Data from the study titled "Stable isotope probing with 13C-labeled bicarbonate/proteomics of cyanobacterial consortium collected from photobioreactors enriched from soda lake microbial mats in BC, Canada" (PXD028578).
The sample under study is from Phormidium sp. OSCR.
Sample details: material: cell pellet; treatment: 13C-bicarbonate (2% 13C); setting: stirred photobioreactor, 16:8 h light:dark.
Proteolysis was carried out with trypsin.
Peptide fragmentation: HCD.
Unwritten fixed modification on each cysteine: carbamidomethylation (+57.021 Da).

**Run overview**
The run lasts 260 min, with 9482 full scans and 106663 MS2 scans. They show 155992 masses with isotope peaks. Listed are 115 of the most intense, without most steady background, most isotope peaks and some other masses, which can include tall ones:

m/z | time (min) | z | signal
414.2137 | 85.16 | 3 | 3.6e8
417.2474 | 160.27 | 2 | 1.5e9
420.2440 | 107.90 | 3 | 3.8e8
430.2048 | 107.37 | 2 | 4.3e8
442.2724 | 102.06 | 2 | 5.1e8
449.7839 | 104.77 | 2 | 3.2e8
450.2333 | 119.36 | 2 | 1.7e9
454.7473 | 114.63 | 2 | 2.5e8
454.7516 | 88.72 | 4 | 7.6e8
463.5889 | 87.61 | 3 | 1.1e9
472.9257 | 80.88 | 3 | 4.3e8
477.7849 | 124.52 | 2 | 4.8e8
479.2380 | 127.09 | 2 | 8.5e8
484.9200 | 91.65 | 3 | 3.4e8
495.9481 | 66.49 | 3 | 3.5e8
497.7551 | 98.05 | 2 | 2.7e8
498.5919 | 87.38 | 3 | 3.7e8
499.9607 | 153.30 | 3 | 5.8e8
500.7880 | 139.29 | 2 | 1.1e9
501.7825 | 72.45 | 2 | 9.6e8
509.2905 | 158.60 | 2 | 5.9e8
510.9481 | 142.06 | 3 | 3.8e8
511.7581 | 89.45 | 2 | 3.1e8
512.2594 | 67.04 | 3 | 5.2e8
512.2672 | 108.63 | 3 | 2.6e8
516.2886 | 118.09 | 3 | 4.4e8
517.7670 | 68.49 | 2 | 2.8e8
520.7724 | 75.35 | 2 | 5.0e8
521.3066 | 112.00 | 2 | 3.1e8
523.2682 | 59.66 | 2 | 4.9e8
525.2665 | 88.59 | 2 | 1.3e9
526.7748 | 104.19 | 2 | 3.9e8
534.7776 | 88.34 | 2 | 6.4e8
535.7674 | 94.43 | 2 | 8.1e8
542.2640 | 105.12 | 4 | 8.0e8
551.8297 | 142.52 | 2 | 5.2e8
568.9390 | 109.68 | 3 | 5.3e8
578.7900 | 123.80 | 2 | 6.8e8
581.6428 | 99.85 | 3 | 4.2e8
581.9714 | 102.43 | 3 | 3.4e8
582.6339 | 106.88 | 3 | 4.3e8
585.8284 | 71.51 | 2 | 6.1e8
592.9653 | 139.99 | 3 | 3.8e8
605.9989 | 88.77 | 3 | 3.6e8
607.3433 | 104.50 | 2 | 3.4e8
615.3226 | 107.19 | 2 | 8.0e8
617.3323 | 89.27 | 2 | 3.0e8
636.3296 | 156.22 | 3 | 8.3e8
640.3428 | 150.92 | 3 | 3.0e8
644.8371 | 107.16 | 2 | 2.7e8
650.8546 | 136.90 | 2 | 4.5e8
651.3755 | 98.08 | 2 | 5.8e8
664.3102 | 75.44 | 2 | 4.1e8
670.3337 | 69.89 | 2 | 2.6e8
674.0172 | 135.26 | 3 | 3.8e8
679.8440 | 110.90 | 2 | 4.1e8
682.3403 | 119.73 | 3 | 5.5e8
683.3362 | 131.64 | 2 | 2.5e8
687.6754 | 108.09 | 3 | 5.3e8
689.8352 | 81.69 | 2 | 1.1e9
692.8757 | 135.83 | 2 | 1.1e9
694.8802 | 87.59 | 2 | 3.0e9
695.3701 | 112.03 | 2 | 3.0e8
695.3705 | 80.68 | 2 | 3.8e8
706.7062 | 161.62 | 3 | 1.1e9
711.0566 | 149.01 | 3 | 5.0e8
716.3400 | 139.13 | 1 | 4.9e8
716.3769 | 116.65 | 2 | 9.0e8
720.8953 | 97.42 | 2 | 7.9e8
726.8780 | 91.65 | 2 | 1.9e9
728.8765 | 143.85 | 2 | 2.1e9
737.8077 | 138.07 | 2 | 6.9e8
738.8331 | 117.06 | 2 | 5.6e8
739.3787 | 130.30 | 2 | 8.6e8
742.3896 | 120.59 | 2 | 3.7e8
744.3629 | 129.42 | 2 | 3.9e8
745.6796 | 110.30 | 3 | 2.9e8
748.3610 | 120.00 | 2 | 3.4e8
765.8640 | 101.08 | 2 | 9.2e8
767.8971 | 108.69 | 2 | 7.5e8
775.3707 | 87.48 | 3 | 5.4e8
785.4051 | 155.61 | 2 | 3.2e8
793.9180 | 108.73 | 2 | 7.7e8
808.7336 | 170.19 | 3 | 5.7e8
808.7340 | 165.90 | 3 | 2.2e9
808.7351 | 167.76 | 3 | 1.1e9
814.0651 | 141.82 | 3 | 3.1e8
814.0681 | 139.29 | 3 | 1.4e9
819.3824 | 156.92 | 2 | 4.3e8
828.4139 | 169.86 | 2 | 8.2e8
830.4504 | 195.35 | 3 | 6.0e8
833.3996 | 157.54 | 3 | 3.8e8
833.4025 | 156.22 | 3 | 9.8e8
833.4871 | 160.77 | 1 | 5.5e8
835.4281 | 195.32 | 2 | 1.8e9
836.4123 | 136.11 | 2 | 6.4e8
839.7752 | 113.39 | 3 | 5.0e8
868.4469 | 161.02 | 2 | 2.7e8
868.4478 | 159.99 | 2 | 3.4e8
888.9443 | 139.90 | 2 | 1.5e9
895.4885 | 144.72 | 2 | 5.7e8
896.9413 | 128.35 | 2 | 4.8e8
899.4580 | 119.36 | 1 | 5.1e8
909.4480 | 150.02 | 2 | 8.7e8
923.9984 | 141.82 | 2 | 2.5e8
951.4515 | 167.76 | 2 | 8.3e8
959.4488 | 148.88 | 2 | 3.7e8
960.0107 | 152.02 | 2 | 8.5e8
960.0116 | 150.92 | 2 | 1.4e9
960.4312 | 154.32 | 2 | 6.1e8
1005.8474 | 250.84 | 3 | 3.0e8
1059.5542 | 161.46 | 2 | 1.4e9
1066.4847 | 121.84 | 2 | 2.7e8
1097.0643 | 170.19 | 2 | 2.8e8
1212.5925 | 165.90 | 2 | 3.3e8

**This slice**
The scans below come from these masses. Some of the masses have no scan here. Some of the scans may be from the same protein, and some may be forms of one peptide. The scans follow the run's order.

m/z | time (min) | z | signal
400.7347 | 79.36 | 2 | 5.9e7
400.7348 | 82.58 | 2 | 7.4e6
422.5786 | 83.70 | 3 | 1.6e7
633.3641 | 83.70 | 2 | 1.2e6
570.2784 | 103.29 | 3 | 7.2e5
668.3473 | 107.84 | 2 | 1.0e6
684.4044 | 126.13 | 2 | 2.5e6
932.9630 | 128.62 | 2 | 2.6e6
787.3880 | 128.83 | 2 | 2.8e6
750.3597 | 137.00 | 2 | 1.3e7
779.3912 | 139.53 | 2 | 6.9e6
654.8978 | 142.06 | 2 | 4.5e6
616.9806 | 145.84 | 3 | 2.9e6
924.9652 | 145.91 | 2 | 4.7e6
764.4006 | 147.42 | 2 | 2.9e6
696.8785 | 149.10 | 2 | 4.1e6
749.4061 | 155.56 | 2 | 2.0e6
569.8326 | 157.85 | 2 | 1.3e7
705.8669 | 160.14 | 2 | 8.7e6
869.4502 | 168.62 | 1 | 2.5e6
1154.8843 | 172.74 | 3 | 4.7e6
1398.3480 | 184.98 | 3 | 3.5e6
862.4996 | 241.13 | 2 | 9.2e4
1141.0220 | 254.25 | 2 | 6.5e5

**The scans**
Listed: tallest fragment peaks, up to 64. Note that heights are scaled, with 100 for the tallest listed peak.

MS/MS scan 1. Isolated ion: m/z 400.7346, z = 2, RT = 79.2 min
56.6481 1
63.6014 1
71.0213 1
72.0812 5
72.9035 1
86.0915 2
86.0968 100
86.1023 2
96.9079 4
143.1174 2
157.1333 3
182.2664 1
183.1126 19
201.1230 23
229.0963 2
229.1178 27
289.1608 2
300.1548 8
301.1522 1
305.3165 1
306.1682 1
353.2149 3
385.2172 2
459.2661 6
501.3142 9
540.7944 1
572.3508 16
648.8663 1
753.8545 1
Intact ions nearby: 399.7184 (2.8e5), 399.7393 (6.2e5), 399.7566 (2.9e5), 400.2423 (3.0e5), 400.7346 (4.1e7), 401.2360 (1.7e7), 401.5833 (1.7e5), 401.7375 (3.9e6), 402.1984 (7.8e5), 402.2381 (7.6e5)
Best match: unknown

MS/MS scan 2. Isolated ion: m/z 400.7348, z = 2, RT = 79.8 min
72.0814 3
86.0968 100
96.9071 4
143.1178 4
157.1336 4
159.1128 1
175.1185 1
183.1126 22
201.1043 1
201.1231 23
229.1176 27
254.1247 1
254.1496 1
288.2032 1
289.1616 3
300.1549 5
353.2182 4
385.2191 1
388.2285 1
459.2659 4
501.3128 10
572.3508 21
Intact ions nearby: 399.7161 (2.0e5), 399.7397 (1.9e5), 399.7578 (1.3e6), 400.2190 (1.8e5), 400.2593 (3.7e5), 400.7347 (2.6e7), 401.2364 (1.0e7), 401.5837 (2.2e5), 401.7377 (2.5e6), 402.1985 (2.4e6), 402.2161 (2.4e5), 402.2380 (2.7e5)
Best match: DLAIVNR
Confidence in the match: 80%
From: Circadian input-output histidine kinase CikA (Osc7112_4364, K9VMH2, Phormidium nigroviride), if the peptide is right
Fragment matches: {"immonium V": 72.0814, "immonium L/I": 86.0968, "y1": 175.1185, "a2": 201.1231, "b2": 229.1176, "y2": 289.1616, "b3": 300.1549, "y3": 388.2285, "y4": 501.3128, "y5": 572.3508}

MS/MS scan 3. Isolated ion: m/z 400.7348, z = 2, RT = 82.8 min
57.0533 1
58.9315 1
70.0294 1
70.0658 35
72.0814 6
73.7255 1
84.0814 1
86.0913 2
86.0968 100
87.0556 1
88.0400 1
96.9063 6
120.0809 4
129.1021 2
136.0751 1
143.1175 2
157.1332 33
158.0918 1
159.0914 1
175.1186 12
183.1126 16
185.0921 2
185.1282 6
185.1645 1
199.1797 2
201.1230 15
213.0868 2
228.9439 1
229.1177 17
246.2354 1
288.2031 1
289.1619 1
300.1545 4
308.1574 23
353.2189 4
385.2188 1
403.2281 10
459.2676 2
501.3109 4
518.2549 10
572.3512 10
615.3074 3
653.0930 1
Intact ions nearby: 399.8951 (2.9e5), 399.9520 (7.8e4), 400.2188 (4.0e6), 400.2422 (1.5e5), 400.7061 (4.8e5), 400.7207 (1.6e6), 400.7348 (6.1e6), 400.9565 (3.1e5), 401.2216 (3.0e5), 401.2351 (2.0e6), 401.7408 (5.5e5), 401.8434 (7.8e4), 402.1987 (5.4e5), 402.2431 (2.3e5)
Best match: unassigned

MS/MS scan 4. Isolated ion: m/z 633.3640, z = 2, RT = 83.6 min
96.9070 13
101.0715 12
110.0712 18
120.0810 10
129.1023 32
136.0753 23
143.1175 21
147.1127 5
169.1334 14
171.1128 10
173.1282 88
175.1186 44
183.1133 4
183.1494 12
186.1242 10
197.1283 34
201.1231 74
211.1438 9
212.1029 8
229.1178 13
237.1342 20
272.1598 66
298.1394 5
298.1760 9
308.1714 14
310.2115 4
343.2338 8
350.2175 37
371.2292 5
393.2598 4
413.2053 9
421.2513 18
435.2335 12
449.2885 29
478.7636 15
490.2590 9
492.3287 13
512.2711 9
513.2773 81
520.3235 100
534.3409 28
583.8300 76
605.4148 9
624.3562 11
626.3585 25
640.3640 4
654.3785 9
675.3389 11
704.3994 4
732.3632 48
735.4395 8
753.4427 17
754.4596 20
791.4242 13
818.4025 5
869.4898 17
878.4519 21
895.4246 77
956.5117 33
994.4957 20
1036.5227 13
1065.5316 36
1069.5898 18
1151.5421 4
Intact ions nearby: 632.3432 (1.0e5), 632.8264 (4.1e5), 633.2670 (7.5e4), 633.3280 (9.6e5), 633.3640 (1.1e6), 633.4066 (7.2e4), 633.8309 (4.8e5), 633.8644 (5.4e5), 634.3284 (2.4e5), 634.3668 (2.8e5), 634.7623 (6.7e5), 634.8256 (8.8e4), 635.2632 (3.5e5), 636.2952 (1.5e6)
Best match: VPLSDKLPGSPR
Confidence in the match: 99%
Fragment matches: {"a2": 169.1334, "y1": 175.1186, "b2": 197.1283, "int(PLS)": 298.1760, "b3": 310.2115, "int(PLSD)": 413.2053, "y9++": 478.7636, "b5": 512.2711, "y5": 513.2773, "y11++": 583.8300, "precursor-H2O++": 624.3562, "y6": 626.3585, "b6": 640.3640, "int(PLSDKL)": 654.3785, "b7-H2O": 735.4395, "b7": 753.4427, "y7": 754.4596, "y8": 869.4898, "y9": 956.5117, "y10": 1069.5898}
Further peaks fit a co-eluting peptide: TVAVYGGQSIDR (2+), giving b2 201.1231, b3 272.1598, b4 371.2292, y4 490.2590, y6 675.3389, y7 732.3632, y8 895.4246, y9 994.4957, y10 1065.5316

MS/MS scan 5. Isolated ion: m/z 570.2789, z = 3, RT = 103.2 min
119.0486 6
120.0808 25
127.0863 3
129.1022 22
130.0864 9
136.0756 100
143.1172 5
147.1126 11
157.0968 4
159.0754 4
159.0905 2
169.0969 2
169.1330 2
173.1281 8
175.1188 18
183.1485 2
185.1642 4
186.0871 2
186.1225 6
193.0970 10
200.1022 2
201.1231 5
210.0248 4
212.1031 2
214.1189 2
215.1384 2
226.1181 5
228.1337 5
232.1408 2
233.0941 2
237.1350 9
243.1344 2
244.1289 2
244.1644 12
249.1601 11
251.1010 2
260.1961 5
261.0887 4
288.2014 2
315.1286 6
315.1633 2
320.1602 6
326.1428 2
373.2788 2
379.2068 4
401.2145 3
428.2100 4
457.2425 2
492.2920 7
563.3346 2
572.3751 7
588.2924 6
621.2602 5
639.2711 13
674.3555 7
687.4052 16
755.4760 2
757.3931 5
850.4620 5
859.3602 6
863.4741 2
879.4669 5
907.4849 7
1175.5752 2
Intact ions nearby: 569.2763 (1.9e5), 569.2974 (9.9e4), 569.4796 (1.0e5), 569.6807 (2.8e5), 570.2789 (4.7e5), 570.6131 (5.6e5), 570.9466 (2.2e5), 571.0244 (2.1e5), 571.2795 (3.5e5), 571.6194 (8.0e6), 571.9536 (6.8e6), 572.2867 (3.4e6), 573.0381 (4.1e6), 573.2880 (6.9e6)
Best match: VHTADDYGYDAQLLK
Confidence in the match: 99%
Fragment matches: {"y1-H2O": 129.1022, "y1-NH3": 130.0864, "immonium Y": 136.0756, "y1": 147.1126, "int(AQ)": 200.1022, "b2": 237.1350, "y2": 260.1961, "int(DAQ)": 315.1286, "y3": 373.2788, "int(DAQL)": 428.2100, "y5": 572.3751, "b6-H2O": 621.2602, "b6": 639.2711, "y6": 687.4052, "y7": 850.4620, "b8": 859.3602, "y8": 907.4849}

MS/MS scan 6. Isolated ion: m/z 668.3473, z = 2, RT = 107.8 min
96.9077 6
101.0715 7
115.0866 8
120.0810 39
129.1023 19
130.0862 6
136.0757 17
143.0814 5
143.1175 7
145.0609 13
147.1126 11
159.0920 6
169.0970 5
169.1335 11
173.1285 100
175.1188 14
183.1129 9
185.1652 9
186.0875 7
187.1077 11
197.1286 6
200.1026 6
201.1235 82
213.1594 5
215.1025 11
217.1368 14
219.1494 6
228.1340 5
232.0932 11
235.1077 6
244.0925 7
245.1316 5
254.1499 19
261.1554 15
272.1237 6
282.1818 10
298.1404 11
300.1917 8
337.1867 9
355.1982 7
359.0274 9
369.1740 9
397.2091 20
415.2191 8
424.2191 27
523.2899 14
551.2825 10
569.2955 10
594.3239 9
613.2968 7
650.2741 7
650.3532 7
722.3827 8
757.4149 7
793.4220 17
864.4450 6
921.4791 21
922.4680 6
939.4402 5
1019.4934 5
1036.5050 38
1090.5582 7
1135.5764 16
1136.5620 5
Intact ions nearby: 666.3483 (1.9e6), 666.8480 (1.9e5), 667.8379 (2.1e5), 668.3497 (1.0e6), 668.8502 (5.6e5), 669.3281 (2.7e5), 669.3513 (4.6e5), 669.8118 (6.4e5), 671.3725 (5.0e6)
Best match: SLVDGAAQAVYNK
Confidence in the match: 99%
Fragment matches: {"immonium Q": 101.0715, "int(AA-CO)": 115.0866, "y1-H2O": 129.1023, "y1-NH3": 130.0862, "immonium Y": 136.0757, "int(AA)": 143.0814, "y1": 147.1126, "a2": 173.1285, "b2-H2O": 183.1129, "int(LV-CO)": 185.1652, "int(VD-CO)": 187.1077, "int(AQ)": 200.1026, "b2": 201.1235, "int(LV)": 213.1594, "int(VD)": 215.1025, "int(DGA)": 244.0925, "y2": 261.1554, "int(VDG)": 272.1237, "b3-H2O": 282.1818, "b3": 300.1917, "y7++": 397.2091, "b4": 415.2191, "y3": 424.2191, "y4": 523.2899, "y5": 594.3239, "y6": 722.3827, "y7": 793.4220, "y9": 921.4791, "y10": 1036.5050, "y11": 1135.5764}

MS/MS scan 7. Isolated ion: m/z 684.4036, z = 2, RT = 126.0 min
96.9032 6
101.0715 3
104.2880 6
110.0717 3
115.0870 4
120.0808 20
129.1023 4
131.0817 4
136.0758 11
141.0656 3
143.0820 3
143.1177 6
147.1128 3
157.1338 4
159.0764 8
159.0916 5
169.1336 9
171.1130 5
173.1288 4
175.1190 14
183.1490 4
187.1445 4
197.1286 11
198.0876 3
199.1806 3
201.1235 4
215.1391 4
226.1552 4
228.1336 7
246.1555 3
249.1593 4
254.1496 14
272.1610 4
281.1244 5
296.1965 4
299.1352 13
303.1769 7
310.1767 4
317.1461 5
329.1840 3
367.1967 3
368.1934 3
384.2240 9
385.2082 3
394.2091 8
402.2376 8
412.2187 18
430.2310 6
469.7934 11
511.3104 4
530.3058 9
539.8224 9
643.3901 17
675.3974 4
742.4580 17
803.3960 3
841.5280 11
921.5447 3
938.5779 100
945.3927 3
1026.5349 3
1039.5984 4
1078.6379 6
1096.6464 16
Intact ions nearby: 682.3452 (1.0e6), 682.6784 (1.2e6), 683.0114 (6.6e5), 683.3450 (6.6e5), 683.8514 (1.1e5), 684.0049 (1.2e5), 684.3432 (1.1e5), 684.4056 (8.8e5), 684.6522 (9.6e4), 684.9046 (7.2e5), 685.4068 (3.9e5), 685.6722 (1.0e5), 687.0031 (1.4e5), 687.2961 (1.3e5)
Best match: GTIGTPVVLQVQR
Confidence in the match: 99%
Fragment matches: {"immonium Q": 101.0715, "a2": 131.0817, "b2-H2O": 141.0656, "int(IG-CO)": 143.1177, "b2": 159.0764, "int(PV-CO)": 169.1336, "int(IG)": 171.1130, "y1": 175.1190, "int(TI-CO)": 187.1445, "int(PV)": 197.1286, "int(TI)": 215.1391, "int(QV)": 228.1336, "b3-H2O": 254.1496, "b3": 272.1610, "int(PVV)": 296.1965, "y2": 303.1769, "b4": 329.1840, "a5": 402.2376, "b5-H2O": 412.2187, "b5": 430.2310, "y8++": 469.7934, "y9-H2O++": 511.3104, "y4": 530.3058, "y10-H2O++": 539.8224, "y5": 643.3901, "precursor-H2O++": 675.3974, "y6": 742.4580, "y7": 841.5280, "y8-NH3": 921.5447, "y8": 938.5779, "y10-H2O": 1078.6379, "y10": 1096.6464}

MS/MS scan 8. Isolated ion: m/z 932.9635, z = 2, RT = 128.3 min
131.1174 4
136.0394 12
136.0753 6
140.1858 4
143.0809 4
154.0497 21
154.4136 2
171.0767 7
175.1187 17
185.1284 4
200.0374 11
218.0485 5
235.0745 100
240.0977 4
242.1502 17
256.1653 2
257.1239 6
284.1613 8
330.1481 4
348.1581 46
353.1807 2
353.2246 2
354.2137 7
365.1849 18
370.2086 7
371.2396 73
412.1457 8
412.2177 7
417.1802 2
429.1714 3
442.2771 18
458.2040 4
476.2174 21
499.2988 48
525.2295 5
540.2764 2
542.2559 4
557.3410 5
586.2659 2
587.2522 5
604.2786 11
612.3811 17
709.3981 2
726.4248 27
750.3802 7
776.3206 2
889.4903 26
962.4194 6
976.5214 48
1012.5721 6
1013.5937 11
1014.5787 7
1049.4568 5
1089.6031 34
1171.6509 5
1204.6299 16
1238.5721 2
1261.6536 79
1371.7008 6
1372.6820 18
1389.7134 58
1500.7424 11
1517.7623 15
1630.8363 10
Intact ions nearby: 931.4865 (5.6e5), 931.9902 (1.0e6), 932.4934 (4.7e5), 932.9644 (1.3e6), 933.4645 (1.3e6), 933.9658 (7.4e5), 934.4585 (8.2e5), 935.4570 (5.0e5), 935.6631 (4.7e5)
Best match: SM[Oxidation]LQQGDLSYNLGAPVR
Confidence in the match: 99%
Fragment matches: {"immonium Y": 136.0753, "b2-CH4SO": 171.0767, "y1": 175.1187, "b2": 235.0745, "int(LQ)": 242.1502, "int(QQ)": 257.1239, "b3-CH4SO": 284.1613, "b3-H2O": 330.1481, "b3": 348.1581, "y3-NH3": 354.2137, "int(LQQ)": 370.2086, "y3": 371.2396, "b4-CH4SO": 412.2177, "int(QQGD)": 429.1714, "y4": 442.2771, "b4-H2O": 458.2040, "b4": 476.2174, "y5": 499.2988, "b5-CH4SO": 540.2764, "b5-H2O": 586.2659, "b5-NH3": 587.2522, "b5": 604.2786, "y6": 612.3811, "y7-NH3": 709.3981, "y7": 726.4248, "y14-H2O++": 750.3802, "b7": 776.3206, "y8": 889.4903, "y9": 976.5214, "y10": 1089.6031, "y11": 1204.6299, "y12": 1261.6536, "y13-H2O": 1371.7008, "y13-NH3": 1372.6820, "y13": 1389.7134, "y14-NH3": 1500.7424, "y14": 1517.7623}

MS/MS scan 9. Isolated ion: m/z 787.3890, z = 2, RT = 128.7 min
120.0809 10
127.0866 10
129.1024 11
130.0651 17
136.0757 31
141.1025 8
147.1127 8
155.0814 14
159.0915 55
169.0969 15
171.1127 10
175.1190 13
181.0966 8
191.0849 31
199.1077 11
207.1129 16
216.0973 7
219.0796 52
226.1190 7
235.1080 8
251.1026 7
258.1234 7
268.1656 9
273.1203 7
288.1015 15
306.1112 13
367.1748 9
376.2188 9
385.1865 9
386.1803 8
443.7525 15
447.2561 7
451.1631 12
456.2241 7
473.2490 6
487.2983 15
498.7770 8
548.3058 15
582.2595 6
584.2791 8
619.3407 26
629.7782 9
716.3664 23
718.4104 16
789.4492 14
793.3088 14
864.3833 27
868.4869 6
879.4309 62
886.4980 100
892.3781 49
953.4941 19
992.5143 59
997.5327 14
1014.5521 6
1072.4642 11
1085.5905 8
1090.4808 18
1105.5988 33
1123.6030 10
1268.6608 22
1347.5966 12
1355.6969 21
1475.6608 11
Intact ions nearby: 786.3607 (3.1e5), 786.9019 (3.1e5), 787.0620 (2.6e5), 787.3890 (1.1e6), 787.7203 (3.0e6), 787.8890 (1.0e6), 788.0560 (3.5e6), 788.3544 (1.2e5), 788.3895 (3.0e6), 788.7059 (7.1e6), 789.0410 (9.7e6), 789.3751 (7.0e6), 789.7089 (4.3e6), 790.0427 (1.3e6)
Best match: M[Oxidation]ASYLLYNDQLAR
Confidence in the match: 99%
Fragment matches: {"immonium Y": 136.0757, "b2-CH4SO": 155.0814, "y1": 175.1190, "a2": 191.0849, "b2": 219.0796, "b3-H2O": 288.1015, "b3": 306.1112, "b4-H2O": 451.1631, "y4": 487.2983, "b5": 582.2595, "y6": 716.3664, "y7": 879.4309, "y8": 992.5143, "y9": 1105.5988, "y10": 1268.6608, "y11": 1355.6969}

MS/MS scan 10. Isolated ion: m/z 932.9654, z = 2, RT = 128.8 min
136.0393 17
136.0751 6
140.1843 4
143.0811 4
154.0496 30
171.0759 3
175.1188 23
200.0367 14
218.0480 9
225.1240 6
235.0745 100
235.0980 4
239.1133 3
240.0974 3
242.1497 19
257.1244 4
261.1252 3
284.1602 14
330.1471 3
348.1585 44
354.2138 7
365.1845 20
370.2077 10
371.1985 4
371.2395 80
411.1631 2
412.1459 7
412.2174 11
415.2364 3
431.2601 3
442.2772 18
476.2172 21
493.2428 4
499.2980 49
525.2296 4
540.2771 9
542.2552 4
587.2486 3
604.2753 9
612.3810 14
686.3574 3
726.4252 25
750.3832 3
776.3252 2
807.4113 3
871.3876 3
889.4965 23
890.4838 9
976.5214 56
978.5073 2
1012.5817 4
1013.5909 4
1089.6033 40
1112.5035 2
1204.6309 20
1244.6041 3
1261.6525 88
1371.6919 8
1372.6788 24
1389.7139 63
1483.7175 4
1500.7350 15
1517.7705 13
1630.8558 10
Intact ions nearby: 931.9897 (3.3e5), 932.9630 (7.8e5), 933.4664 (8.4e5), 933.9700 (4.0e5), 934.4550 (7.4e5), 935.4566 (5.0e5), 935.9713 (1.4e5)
Same precursor as scan 8. Shared peaks include that scan's y7, y8, y9, y10, y11, y12, y13 and y14.
Best match: SM[Oxidation]LQQGDLSYNLGAPVR
Confidence in the match: 99%
Fragment matches: {"immonium Y": 136.0751, "b2-CH4SO": 171.0759, "y1": 175.1188, "b2": 235.0745, "int(LQ)": 242.1497, "int(QQ)": 257.1244, "int(M[Oxidation]L)": 261.1252, "b3-CH4SO": 284.1602, "b3-H2O": 330.1471, "b3": 348.1585, "y3-NH3": 354.2138, "int(LQQ)": 370.2077, "y3": 371.2395, "b4-CH4SO": 412.2174, "y4": 442.2772, "b4": 476.2172, "y5": 499.2980, "b5-CH4SO": 540.2771, "b5-NH3": 587.2486, "b5": 604.2753, "y6": 612.3810, "y13-H2O++": 686.3574, "y7": 726.4252, "y14-H2O++": 750.3832, "b7": 776.3252, "y15-NH3++": 807.4113, "y8": 889.4965, "y9": 976.5214, "y10": 1089.6033, "y11": 1204.6309, "y12": 1261.6525, "y13-H2O": 1371.6919, "y13-NH3": 1372.6788, "y13": 1389.7139, "y14-NH3": 1500.7350, "y14": 1517.7705, "y15": 1630.8558}

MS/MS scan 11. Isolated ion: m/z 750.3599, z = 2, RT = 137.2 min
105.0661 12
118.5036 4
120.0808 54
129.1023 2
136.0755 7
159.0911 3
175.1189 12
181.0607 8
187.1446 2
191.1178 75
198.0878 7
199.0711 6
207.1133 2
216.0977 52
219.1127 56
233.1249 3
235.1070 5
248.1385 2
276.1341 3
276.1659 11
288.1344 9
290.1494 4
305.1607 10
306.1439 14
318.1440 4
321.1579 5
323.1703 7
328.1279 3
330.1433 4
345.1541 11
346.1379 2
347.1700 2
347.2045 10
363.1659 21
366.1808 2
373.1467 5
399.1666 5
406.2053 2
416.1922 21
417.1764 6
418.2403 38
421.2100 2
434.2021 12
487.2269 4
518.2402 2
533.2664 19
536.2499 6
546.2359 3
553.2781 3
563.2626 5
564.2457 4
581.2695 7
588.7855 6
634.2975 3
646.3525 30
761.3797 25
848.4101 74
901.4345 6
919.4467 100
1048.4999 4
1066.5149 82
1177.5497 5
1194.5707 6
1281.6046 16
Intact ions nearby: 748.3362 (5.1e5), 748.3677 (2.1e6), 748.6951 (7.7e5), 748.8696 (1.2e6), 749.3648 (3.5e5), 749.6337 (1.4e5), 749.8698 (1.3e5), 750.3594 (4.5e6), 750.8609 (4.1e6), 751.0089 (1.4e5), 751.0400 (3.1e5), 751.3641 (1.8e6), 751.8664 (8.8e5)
Best match: AFSQFASDLDAATR
Confidence in the match: 99%
Fragment matches: {"immonium F": 120.0808, "y1": 175.1189, "a2": 191.1178, "int(SQ-H2O)": 198.0878, "int(FS-CO)": 207.1133, "int(SQ)": 216.0977, "b2": 219.1127, "int(FS)": 235.1070, "int(QF-CO)": 248.1385, "int(QF)": 276.1341, "y2": 276.1659, "b3-H2O": 288.1344, "b3": 306.1439, "int(FSQ-H2O)": 345.1541, "int(QFA)": 347.1700, "y3": 347.2045, "int(FSQ)": 363.1659, "a4": 406.2053, "b4-H2O": 416.1922, "b4-NH3": 417.1764, "y4": 418.2403, "b4": 434.2021, "y5": 533.2664, "a5": 553.2781, "b5-H2O": 563.2626, "b5-NH3": 564.2457, "b5": 581.2695, "y11-H2O++": 588.7855, "b6-H2O": 634.2975, "y6": 646.3525, "y7": 761.3797, "y8": 848.4101, "y9-H2O": 901.4345, "y9": 919.4467, "y10-H2O": 1048.4999, "y10": 1066.5149, "y11-NH3": 1177.5497, "y11": 1194.5707, "y12": 1281.6046}

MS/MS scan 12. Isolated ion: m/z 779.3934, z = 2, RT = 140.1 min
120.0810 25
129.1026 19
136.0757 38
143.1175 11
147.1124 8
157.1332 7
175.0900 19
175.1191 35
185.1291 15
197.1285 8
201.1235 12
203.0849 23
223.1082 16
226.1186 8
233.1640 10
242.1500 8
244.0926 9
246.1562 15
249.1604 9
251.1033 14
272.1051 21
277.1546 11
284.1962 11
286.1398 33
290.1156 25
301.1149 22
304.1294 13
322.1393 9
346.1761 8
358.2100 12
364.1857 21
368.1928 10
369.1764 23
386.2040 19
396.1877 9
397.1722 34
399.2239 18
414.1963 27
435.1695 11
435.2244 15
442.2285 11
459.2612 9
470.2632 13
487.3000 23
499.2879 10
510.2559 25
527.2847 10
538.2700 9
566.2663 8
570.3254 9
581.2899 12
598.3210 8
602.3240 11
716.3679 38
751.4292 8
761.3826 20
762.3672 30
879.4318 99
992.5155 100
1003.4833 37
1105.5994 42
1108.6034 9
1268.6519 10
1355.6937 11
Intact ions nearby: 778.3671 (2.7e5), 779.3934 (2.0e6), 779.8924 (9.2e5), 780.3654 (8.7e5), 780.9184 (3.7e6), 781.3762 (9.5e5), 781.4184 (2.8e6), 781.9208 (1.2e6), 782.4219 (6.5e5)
Against scan 9, this peptide measures about 15.99 Da lighter. Recurring here: that scan's y1, y4, y6, y7, y8, y9, y10 and y11. Moved by the same mass: scan 9's b2 to 203.0849, b3 to 290.1156, b5 to 566.2663.
Best match: MASYLLYNDQLAR
Confidence in the match: 99%
Fragment matches: {"immonium Y": 136.0757, "int(LA-CO)": 157.1332, "a2": 175.0900, "y1": 175.1191, "int(LA)": 185.1291, "b2": 203.0849, "int(SY-CO)": 223.1082, "int(QL)": 242.1500, "int(DQ)": 244.0926, "y2": 246.1562, "int(YL-CO)": 249.1604, "int(SY)": 251.1033, "b3-H2O": 272.1051, "int(YL)": 277.1546, "b3": 290.1156, "int(ASY-H2O)": 304.1294, "int(ASY)": 322.1393, "int(SYL-H2O)": 346.1761, "int(SYL)": 364.1857, "b4-H2O": 435.1695, "int(ASYL)": 435.2244, "y4": 487.3000, "a5": 538.2700, "b5": 566.2663, "y5": 602.3240, "y6": 716.3679, "y7": 879.4318, "y8": 992.5155, "y9": 1105.5994, "y10": 1268.6519, "y11": 1355.6937}

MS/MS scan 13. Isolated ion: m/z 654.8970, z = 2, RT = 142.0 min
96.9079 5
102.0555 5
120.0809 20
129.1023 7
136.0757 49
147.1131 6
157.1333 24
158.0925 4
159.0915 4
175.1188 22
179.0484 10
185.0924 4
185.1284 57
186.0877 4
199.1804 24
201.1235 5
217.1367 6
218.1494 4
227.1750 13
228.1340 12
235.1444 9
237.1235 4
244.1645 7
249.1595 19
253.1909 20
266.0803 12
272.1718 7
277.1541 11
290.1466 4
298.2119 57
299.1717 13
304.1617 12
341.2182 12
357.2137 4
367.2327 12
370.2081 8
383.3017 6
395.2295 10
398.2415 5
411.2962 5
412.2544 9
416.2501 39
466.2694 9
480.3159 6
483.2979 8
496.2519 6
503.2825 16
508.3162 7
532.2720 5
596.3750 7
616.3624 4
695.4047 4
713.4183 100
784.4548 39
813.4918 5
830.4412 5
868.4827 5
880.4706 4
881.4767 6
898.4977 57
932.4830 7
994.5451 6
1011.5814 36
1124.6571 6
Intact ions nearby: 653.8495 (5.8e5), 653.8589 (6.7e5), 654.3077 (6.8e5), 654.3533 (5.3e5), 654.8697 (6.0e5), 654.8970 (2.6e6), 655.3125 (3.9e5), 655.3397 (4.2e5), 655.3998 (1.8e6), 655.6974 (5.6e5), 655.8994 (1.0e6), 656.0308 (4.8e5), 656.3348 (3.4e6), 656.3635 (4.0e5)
Best match: LAILNAPLSPTAK
Confidence in the match: 99%
Fragment matches: {"y1-H2O": 129.1023, "y1": 147.1131, "a2": 157.1333, "int(NA-CO)": 158.0925, "int(SP)": 185.0924, "b2": 185.1284, "int(NA)": 186.0877, "int(IL-CO)": 199.1804, "y2-NH3": 201.1235, "y2": 218.1494, "int(IL)": 227.1750, "int(LN)": 228.1340, "b3": 298.2119, "int(LNA)": 299.1717, "int(ILN)": 341.2182, "y7++": 357.2137, "a4": 383.3017, "int(PLSP)": 395.2295, "y4-H2O": 398.2415, "b4": 411.2962, "int(AILN)": 412.2544, "y4": 416.2501, "y5": 503.2825, "b5-NH3": 508.3162, "b6": 596.3750, "y6": 616.3624, "y7-H2O": 695.4047, "y7": 713.4183, "y8": 784.4548, "y9-NH3": 881.4767, "y9": 898.4977, "y10": 1011.5814, "y11": 1124.6571}

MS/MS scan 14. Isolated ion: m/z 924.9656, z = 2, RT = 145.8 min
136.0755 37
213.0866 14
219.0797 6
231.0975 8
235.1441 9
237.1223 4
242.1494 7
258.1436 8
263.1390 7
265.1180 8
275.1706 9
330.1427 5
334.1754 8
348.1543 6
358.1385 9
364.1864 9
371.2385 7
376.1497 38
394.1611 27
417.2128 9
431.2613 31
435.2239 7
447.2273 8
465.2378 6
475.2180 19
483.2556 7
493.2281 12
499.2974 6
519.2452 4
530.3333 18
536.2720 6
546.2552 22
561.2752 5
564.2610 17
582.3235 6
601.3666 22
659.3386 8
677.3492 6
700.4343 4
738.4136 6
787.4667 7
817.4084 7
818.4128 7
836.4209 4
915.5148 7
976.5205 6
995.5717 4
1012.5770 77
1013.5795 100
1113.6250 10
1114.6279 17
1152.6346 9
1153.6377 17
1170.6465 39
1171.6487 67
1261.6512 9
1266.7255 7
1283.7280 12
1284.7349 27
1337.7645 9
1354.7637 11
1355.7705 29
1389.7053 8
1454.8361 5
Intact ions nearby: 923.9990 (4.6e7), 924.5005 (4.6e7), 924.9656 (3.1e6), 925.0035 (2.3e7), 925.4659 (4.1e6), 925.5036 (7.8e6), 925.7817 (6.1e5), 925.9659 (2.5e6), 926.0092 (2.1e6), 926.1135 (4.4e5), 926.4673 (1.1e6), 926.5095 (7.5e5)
Against scan 8, this peptide measures about 16.00 Da lighter. The peaks in common include that scan's y3, y5, y9, y12 and y13. Shifted by that mass: that scan's b2 to 219.0797.
Best match: SMLQQGDLSYNLGAPVR
Confidence in the match: 90%
Fragment matches: {"immonium Y": 136.0755, "b2": 219.0797, "y3": 371.2385, "y5": 499.2974, "y9": 976.5205, "y12": 1261.6512, "y13": 1389.7053}
Further peaks fit a co-eluting peptide: ETYVALGTPGASVAVGVQK (2+), giving b2 231.0975, y2 275.1706, b3 394.1611, y4 431.2613, b4 493.2281, b5 564.2610, y6 601.3666, b6 677.3492, y7 700.4343, y8 787.4667, y11 1012.5770, y12 1113.6250, y13 1170.6465, y14 1283.7280, y15 1354.7637

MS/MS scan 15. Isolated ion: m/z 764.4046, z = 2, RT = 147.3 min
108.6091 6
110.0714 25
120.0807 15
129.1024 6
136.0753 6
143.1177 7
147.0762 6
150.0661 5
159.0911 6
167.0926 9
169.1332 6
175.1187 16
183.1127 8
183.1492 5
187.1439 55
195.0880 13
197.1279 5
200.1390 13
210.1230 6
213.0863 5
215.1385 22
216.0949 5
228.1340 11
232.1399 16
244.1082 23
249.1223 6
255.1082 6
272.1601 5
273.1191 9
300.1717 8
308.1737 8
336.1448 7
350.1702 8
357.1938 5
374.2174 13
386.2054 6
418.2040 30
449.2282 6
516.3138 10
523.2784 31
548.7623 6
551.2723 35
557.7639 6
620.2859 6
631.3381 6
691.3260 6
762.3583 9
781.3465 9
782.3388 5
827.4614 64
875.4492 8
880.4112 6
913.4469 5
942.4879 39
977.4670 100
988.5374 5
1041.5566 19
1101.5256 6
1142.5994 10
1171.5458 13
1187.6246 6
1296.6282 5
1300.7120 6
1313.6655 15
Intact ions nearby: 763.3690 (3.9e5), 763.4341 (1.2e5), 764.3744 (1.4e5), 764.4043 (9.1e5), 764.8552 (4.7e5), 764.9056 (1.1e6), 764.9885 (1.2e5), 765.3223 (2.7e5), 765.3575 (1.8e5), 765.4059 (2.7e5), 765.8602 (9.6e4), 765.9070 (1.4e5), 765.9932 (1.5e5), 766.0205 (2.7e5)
Best match: TLGNTVDPVDLVER
Confidence in the match: 99%
Fragment matches: {"y1": 175.1187, "a2": 187.1439, "b2-H2O": 197.1279, "b2": 215.1385, "int(GNT-H2O)": 255.1082, "b3": 272.1601, "int(GNT)": 273.1191, "b4": 386.2054, "y4": 516.3138, "y5": 631.3381, "y7": 827.4614, "y8": 942.4879, "y9": 1041.5566, "y10": 1142.5994, "y12": 1313.6655}

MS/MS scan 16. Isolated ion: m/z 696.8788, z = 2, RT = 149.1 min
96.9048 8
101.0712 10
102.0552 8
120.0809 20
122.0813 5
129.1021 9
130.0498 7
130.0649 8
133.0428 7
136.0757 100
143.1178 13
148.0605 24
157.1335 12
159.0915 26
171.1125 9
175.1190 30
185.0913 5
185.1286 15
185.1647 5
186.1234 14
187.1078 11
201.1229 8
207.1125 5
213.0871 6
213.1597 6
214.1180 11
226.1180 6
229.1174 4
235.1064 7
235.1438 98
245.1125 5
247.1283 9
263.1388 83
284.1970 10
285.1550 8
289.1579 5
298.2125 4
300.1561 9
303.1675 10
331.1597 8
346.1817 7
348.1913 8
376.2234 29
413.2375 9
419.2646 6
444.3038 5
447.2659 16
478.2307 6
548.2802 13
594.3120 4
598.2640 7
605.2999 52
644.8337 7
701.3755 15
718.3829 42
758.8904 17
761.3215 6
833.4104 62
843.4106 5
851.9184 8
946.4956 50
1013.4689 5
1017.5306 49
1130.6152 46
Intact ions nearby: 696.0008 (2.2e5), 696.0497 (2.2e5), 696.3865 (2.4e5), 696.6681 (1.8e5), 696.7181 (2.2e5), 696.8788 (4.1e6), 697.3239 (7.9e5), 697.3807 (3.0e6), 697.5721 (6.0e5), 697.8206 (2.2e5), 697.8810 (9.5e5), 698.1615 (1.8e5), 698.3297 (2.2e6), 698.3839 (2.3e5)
Best match: YVLALDLGTTGNR
Confidence in the match: 99%
Fragment matches: {"immonium Y": 136.0757, "int(LG-CO)": 143.1178, "int(LA-CO)": 157.1335, "int(LG)": 171.1125, "y1": 175.1190, "int(LA)": 185.1286, "int(VL-CO)": 185.1647, "int(LD-CO)": 201.1229, "int(VL)": 213.1597, "int(LD)": 229.1174, "a2": 235.1438, "b2": 263.1388, "int(VLA)": 284.1970, "y2": 289.1579, "int(LAL)": 298.2125, "int(ALD)": 300.1561, "y3": 346.1817, "b3": 376.2234, "int(LALD)": 413.2375, "y5": 548.2802, "y6": 605.2999, "y7": 718.3829, "y8": 833.4104, "y9": 946.4956, "y10": 1017.5306, "y11": 1130.6152}

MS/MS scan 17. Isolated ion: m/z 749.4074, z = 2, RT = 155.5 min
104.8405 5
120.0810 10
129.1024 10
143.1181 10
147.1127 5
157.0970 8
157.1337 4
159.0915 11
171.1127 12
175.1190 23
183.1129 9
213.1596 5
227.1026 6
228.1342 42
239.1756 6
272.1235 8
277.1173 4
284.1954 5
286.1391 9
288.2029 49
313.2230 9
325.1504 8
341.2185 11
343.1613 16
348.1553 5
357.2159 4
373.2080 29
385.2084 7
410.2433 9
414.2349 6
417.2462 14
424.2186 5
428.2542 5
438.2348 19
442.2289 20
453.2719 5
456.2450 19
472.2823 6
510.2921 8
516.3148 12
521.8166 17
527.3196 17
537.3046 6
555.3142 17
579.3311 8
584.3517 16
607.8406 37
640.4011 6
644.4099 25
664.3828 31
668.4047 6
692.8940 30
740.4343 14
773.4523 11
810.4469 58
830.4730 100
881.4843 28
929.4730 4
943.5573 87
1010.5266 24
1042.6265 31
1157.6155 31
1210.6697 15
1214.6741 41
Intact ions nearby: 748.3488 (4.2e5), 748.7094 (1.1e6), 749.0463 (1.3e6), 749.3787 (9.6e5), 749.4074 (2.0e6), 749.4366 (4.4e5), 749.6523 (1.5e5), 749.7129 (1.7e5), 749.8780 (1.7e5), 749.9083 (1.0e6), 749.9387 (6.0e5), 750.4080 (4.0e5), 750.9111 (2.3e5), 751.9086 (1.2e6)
Best match: GVALFEAPEPLAQR
Confidence in the match: 99%
Fragment matches: {"immonium F": 120.0810, "a2": 129.1024, "b2": 157.0970, "y1": 175.1190, "b3": 228.1342, "int(VAL)": 284.1954, "a4": 313.2230, "b4": 341.2185, "int(FEA)": 348.1553, "int(PLAQ)": 410.2433, "y5": 584.3517, "y7": 810.4469, "y8": 881.4843, "y9": 1010.5266}

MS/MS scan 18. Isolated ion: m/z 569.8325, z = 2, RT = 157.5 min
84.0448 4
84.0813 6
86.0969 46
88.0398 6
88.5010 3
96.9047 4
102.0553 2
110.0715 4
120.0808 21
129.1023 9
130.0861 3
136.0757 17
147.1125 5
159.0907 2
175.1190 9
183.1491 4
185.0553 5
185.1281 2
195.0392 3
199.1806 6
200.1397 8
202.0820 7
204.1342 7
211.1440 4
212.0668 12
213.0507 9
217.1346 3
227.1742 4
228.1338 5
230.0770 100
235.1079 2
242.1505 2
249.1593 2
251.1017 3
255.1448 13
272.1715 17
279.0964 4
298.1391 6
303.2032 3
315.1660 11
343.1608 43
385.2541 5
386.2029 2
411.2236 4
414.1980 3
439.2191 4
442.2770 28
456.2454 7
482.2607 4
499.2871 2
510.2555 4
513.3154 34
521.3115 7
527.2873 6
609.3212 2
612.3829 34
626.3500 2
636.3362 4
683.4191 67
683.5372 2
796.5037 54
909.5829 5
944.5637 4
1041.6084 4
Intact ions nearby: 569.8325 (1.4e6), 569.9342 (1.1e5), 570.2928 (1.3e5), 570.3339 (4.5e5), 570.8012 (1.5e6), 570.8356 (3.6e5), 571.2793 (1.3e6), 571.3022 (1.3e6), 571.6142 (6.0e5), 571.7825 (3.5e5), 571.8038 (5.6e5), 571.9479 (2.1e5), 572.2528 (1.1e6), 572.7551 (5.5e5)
Best match: DNILAVAGLPR
Confidence in the match: 99%
Fragment matches: {"immonium L/I": 86.0969, "a1": 88.0398, "y1": 175.1190, "int(LP-CO)": 183.1491, "int(LA)": 185.1281, "int(IL-CO)": 199.1806, "int(NI-CO)": 200.1397, "a2": 202.0820, "int(LP)": 211.1440, "b2-H2O": 212.0668, "b2-NH3": 213.0507, "int(IL)": 227.1742, "int(NI)": 228.1338, "b2": 230.0770, "int(AVA)": 242.1505, "y2-NH3": 255.1448, "y2": 272.1715, "a3": 315.1660, "b3": 343.1608, "y3": 385.2541, "b4-NH3": 439.2191, "y4": 442.2770, "b4": 456.2454, "a5": 499.2871, "b5-NH3": 510.2555, "y5": 513.3154, "b5": 527.2873, "b6-NH3": 609.3212, "y6": 612.3829, "b6": 626.3500, "y7": 683.4191, "y8": 796.5037, "y9": 909.5829}

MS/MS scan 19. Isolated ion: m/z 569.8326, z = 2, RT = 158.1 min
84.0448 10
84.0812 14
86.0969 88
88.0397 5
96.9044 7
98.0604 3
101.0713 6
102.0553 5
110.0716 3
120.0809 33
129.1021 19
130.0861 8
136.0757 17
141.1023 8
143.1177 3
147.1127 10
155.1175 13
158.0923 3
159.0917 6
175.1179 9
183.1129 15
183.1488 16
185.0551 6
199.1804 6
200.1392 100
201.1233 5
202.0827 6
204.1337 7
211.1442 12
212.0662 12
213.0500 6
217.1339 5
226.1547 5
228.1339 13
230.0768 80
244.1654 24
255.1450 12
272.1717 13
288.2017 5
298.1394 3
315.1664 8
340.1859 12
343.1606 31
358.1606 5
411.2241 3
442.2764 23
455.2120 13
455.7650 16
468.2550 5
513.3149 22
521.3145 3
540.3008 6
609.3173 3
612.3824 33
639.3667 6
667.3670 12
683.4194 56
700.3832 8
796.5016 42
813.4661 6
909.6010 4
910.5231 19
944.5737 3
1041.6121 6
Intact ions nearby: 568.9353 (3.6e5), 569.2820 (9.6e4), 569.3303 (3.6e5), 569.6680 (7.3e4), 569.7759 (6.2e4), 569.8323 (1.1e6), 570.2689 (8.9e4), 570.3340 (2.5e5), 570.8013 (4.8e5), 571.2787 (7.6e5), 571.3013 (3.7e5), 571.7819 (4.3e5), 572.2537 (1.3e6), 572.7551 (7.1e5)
The same precursor as scan 18. Shared peaks include scan 18's b3, y1, y2, y4, y5, y6, y7 and y8.
Best match: DNILAVAGLPR
Confidence in the match: 99%
Fragment matches: {"immonium L/I": 86.0969, "a1": 88.0397, "y1-NH3": 158.0923, "y1": 175.1179, "int(LP-CO)": 183.1488, "int(NI-CO)": 200.1392, "a2": 202.0827, "int(LP)": 211.1442, "b2-H2O": 212.0662, "b2-NH3": 213.0500, "int(NI)": 228.1339, "b2": 230.0768, "y2-NH3": 255.1450, "y2": 272.1717, "a3": 315.1664, "b3": 343.1606, "y4": 442.2764, "y5": 513.3149, "b6-NH3": 609.3173, "y6": 612.3824, "y7": 683.4194, "y8": 796.5016}

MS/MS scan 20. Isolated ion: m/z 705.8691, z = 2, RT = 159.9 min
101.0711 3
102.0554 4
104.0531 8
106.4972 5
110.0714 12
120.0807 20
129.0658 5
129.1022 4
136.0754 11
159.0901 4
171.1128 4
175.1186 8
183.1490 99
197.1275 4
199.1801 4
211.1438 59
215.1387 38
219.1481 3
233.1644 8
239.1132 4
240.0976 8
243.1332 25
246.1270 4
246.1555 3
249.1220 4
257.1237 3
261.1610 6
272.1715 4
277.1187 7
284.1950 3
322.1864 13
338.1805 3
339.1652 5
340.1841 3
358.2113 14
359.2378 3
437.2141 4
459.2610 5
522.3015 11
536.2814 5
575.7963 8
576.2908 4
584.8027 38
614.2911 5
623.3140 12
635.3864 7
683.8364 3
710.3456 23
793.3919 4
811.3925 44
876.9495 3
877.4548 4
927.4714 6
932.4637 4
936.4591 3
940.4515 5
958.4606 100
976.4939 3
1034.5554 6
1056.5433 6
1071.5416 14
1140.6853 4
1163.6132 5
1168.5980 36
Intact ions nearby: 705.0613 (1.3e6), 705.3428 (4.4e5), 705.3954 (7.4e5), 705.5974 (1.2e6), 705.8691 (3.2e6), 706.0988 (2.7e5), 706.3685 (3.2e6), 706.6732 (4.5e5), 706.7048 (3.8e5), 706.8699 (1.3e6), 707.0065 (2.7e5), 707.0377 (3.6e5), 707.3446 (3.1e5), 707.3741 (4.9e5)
Best match: LEPIFTSSVDRF
Confidence in the match: 99%
Fragment matches: {"immonium E": 102.0554, "immonium F": 120.0807, "int(PI-CO)": 183.1490, "int(PI)": 211.1438, "a2": 215.1387, "int(IF-CO)": 233.1644, "b2": 243.1332, "int(FT)": 249.1220, "int(IF)": 261.1610, "y2": 322.1864, "b3": 340.1841, "int(PIF)": 358.2113, "y3": 437.2141, "int(PIFT)": 459.2610, "y4": 536.2814, "y10-H2O++": 575.7963, "y10-NH3++": 576.2908, "y10++": 584.8027, "y5": 623.3140, "y6": 710.3456, "y7": 811.3925, "y8-H2O": 940.4515, "y8": 958.4606, "y9": 1071.5416, "y10": 1168.5980}

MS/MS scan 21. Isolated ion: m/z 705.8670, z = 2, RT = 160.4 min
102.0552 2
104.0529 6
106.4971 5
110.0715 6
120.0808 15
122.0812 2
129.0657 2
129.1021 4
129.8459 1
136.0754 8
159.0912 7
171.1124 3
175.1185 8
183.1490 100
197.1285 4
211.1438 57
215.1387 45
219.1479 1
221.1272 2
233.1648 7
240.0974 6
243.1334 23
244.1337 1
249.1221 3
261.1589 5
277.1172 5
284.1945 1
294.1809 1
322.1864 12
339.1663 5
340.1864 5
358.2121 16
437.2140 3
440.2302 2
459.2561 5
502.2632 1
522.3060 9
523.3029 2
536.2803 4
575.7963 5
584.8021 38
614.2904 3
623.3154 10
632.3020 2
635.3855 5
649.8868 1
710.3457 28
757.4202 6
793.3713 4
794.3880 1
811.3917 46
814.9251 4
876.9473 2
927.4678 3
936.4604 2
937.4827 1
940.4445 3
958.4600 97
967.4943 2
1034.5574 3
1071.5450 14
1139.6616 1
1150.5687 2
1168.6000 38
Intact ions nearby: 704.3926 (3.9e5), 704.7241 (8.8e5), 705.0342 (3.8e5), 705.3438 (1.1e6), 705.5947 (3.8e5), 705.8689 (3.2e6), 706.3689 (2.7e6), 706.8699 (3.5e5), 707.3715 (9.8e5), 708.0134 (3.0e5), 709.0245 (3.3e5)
The same precursor as scan 20. The peaks in common include scan 20's y4, y5, y6, y7, y8, y9, y10 and y10++.
Best match: LEPIFTSSVDRF
Confidence in the match: 99%
Fragment matches: {"immonium E": 102.0552, "immonium F": 120.0808, "int(PI-CO)": 183.1490, "int(PI)": 211.1438, "a2": 215.1387, "int(FT-CO)": 221.1272, "int(IF-CO)": 233.1648, "b2": 243.1334, "int(FT)": 249.1221, "int(IF)": 261.1589, "y2": 322.1864, "b3": 340.1864, "int(PIF)": 358.2121, "y3": 437.2140, "int(PIFT)": 459.2561, "y4": 536.2803, "y10-H2O++": 575.7963, "y10++": 584.8021, "y5": 623.3154, "y6": 710.3457, "y7": 811.3917, "y8-H2O": 940.4445, "y8": 958.4600, "y9": 1071.5450, "y10": 1168.6000}

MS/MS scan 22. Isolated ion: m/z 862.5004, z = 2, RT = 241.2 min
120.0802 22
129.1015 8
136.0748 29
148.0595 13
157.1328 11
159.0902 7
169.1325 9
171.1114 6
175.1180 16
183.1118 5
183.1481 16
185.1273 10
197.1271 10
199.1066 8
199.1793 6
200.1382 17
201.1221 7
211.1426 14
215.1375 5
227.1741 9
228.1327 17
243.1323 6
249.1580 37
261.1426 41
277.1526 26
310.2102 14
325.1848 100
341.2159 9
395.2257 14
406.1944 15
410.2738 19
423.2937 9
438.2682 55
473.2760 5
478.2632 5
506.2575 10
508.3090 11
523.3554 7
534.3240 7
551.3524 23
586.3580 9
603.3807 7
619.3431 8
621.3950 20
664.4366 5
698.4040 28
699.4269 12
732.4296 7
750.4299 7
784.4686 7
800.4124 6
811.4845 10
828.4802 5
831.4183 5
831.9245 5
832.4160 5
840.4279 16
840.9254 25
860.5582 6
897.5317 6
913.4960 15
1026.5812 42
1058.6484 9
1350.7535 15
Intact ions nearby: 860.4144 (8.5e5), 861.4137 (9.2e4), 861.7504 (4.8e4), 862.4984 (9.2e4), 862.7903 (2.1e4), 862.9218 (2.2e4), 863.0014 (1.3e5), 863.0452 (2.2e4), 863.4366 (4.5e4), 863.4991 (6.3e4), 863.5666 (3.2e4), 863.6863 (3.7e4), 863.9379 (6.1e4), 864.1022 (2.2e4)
Best match: YIEPTPVLLPINILE
Confidence in the match: 99%
Fragment matches: {"immonium Y": 136.0748, "y1": 148.0595, "y2-H2O": 243.1323, "a2": 249.1580, "y2": 261.1426, "b2": 277.1526, "int(PVL)": 310.2102, "int(PIN)": 325.1848, "int(INI)": 341.2159, "int(PTPV)": 395.2257, "b3": 406.1944, "int(PVLL)": 423.2937, "int(LPIN)": 438.2682, "int(PTPVL)": 508.3090, "int(PINIL)": 551.3524, "int(PTPVLL)": 621.3950, "y6": 698.4040, "b7": 800.4124, "y7": 811.4845, "b8": 913.4960, "b9": 1026.5812, "b12": 1350.7535}

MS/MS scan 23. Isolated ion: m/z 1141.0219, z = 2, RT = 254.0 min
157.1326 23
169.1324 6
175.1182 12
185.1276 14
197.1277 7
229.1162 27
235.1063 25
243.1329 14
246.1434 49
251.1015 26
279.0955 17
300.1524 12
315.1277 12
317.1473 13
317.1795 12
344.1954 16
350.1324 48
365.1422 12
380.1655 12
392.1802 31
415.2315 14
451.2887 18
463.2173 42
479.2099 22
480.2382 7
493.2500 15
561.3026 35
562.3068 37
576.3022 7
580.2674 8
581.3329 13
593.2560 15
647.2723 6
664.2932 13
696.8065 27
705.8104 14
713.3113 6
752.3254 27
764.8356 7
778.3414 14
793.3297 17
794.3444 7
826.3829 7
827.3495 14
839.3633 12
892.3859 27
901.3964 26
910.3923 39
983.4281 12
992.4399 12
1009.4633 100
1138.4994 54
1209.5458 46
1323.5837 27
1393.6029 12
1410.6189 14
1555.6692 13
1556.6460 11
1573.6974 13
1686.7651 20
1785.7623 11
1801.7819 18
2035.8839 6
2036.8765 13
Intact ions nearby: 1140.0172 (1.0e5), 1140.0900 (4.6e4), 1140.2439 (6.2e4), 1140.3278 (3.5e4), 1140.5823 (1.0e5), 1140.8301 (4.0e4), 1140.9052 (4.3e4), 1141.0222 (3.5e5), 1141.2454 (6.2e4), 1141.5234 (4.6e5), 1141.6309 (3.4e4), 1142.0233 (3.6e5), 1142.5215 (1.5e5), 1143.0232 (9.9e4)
Best match: no reliable match

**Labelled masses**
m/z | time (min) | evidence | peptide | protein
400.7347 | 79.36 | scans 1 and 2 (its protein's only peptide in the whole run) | DLAIVNR (uncertain) | Circadian input-output histidine kinase CikA (K9VMH2), if the peptide is right (rests on one peptide)
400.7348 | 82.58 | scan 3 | unassigned | -
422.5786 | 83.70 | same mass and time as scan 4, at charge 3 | VPLSDKLPGSPR | -
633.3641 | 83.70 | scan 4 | VPLSDKLPGSPR | -
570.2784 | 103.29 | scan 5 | VHTADDYGYDAQLLK | -
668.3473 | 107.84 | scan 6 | SLVDGAAQAVYNK | -
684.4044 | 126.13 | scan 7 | GTIGTPVVLQVQR | -
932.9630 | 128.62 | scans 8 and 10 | SM[Oxidation]LQQGDLSYNLGAPVR | -
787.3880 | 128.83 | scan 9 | M[Oxidation]ASYLLYNDQLAR | -
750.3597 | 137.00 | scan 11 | AFSQFASDLDAATR | -
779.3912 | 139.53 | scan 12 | MASYLLYNDQLAR | -
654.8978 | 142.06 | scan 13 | LAILNAPLSPTAK | -
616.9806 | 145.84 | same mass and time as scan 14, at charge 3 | SMLQQGDLSYNLGAPVR | -
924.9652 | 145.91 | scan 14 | SMLQQGDLSYNLGAPVR | -
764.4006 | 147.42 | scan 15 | TLGNTVDPVDLVER | -
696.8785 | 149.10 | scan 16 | YVLALDLGTTGNR | -
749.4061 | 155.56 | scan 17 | GVALFEAPEPLAQR | -
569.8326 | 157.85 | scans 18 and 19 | DNILAVAGLPR | -
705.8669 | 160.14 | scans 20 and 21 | LEPIFTSSVDRF | -
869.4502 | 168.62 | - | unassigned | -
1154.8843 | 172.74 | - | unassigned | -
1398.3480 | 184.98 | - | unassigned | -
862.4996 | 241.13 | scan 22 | YIEPTPVLLPINILE | -
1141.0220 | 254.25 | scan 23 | unassigned | -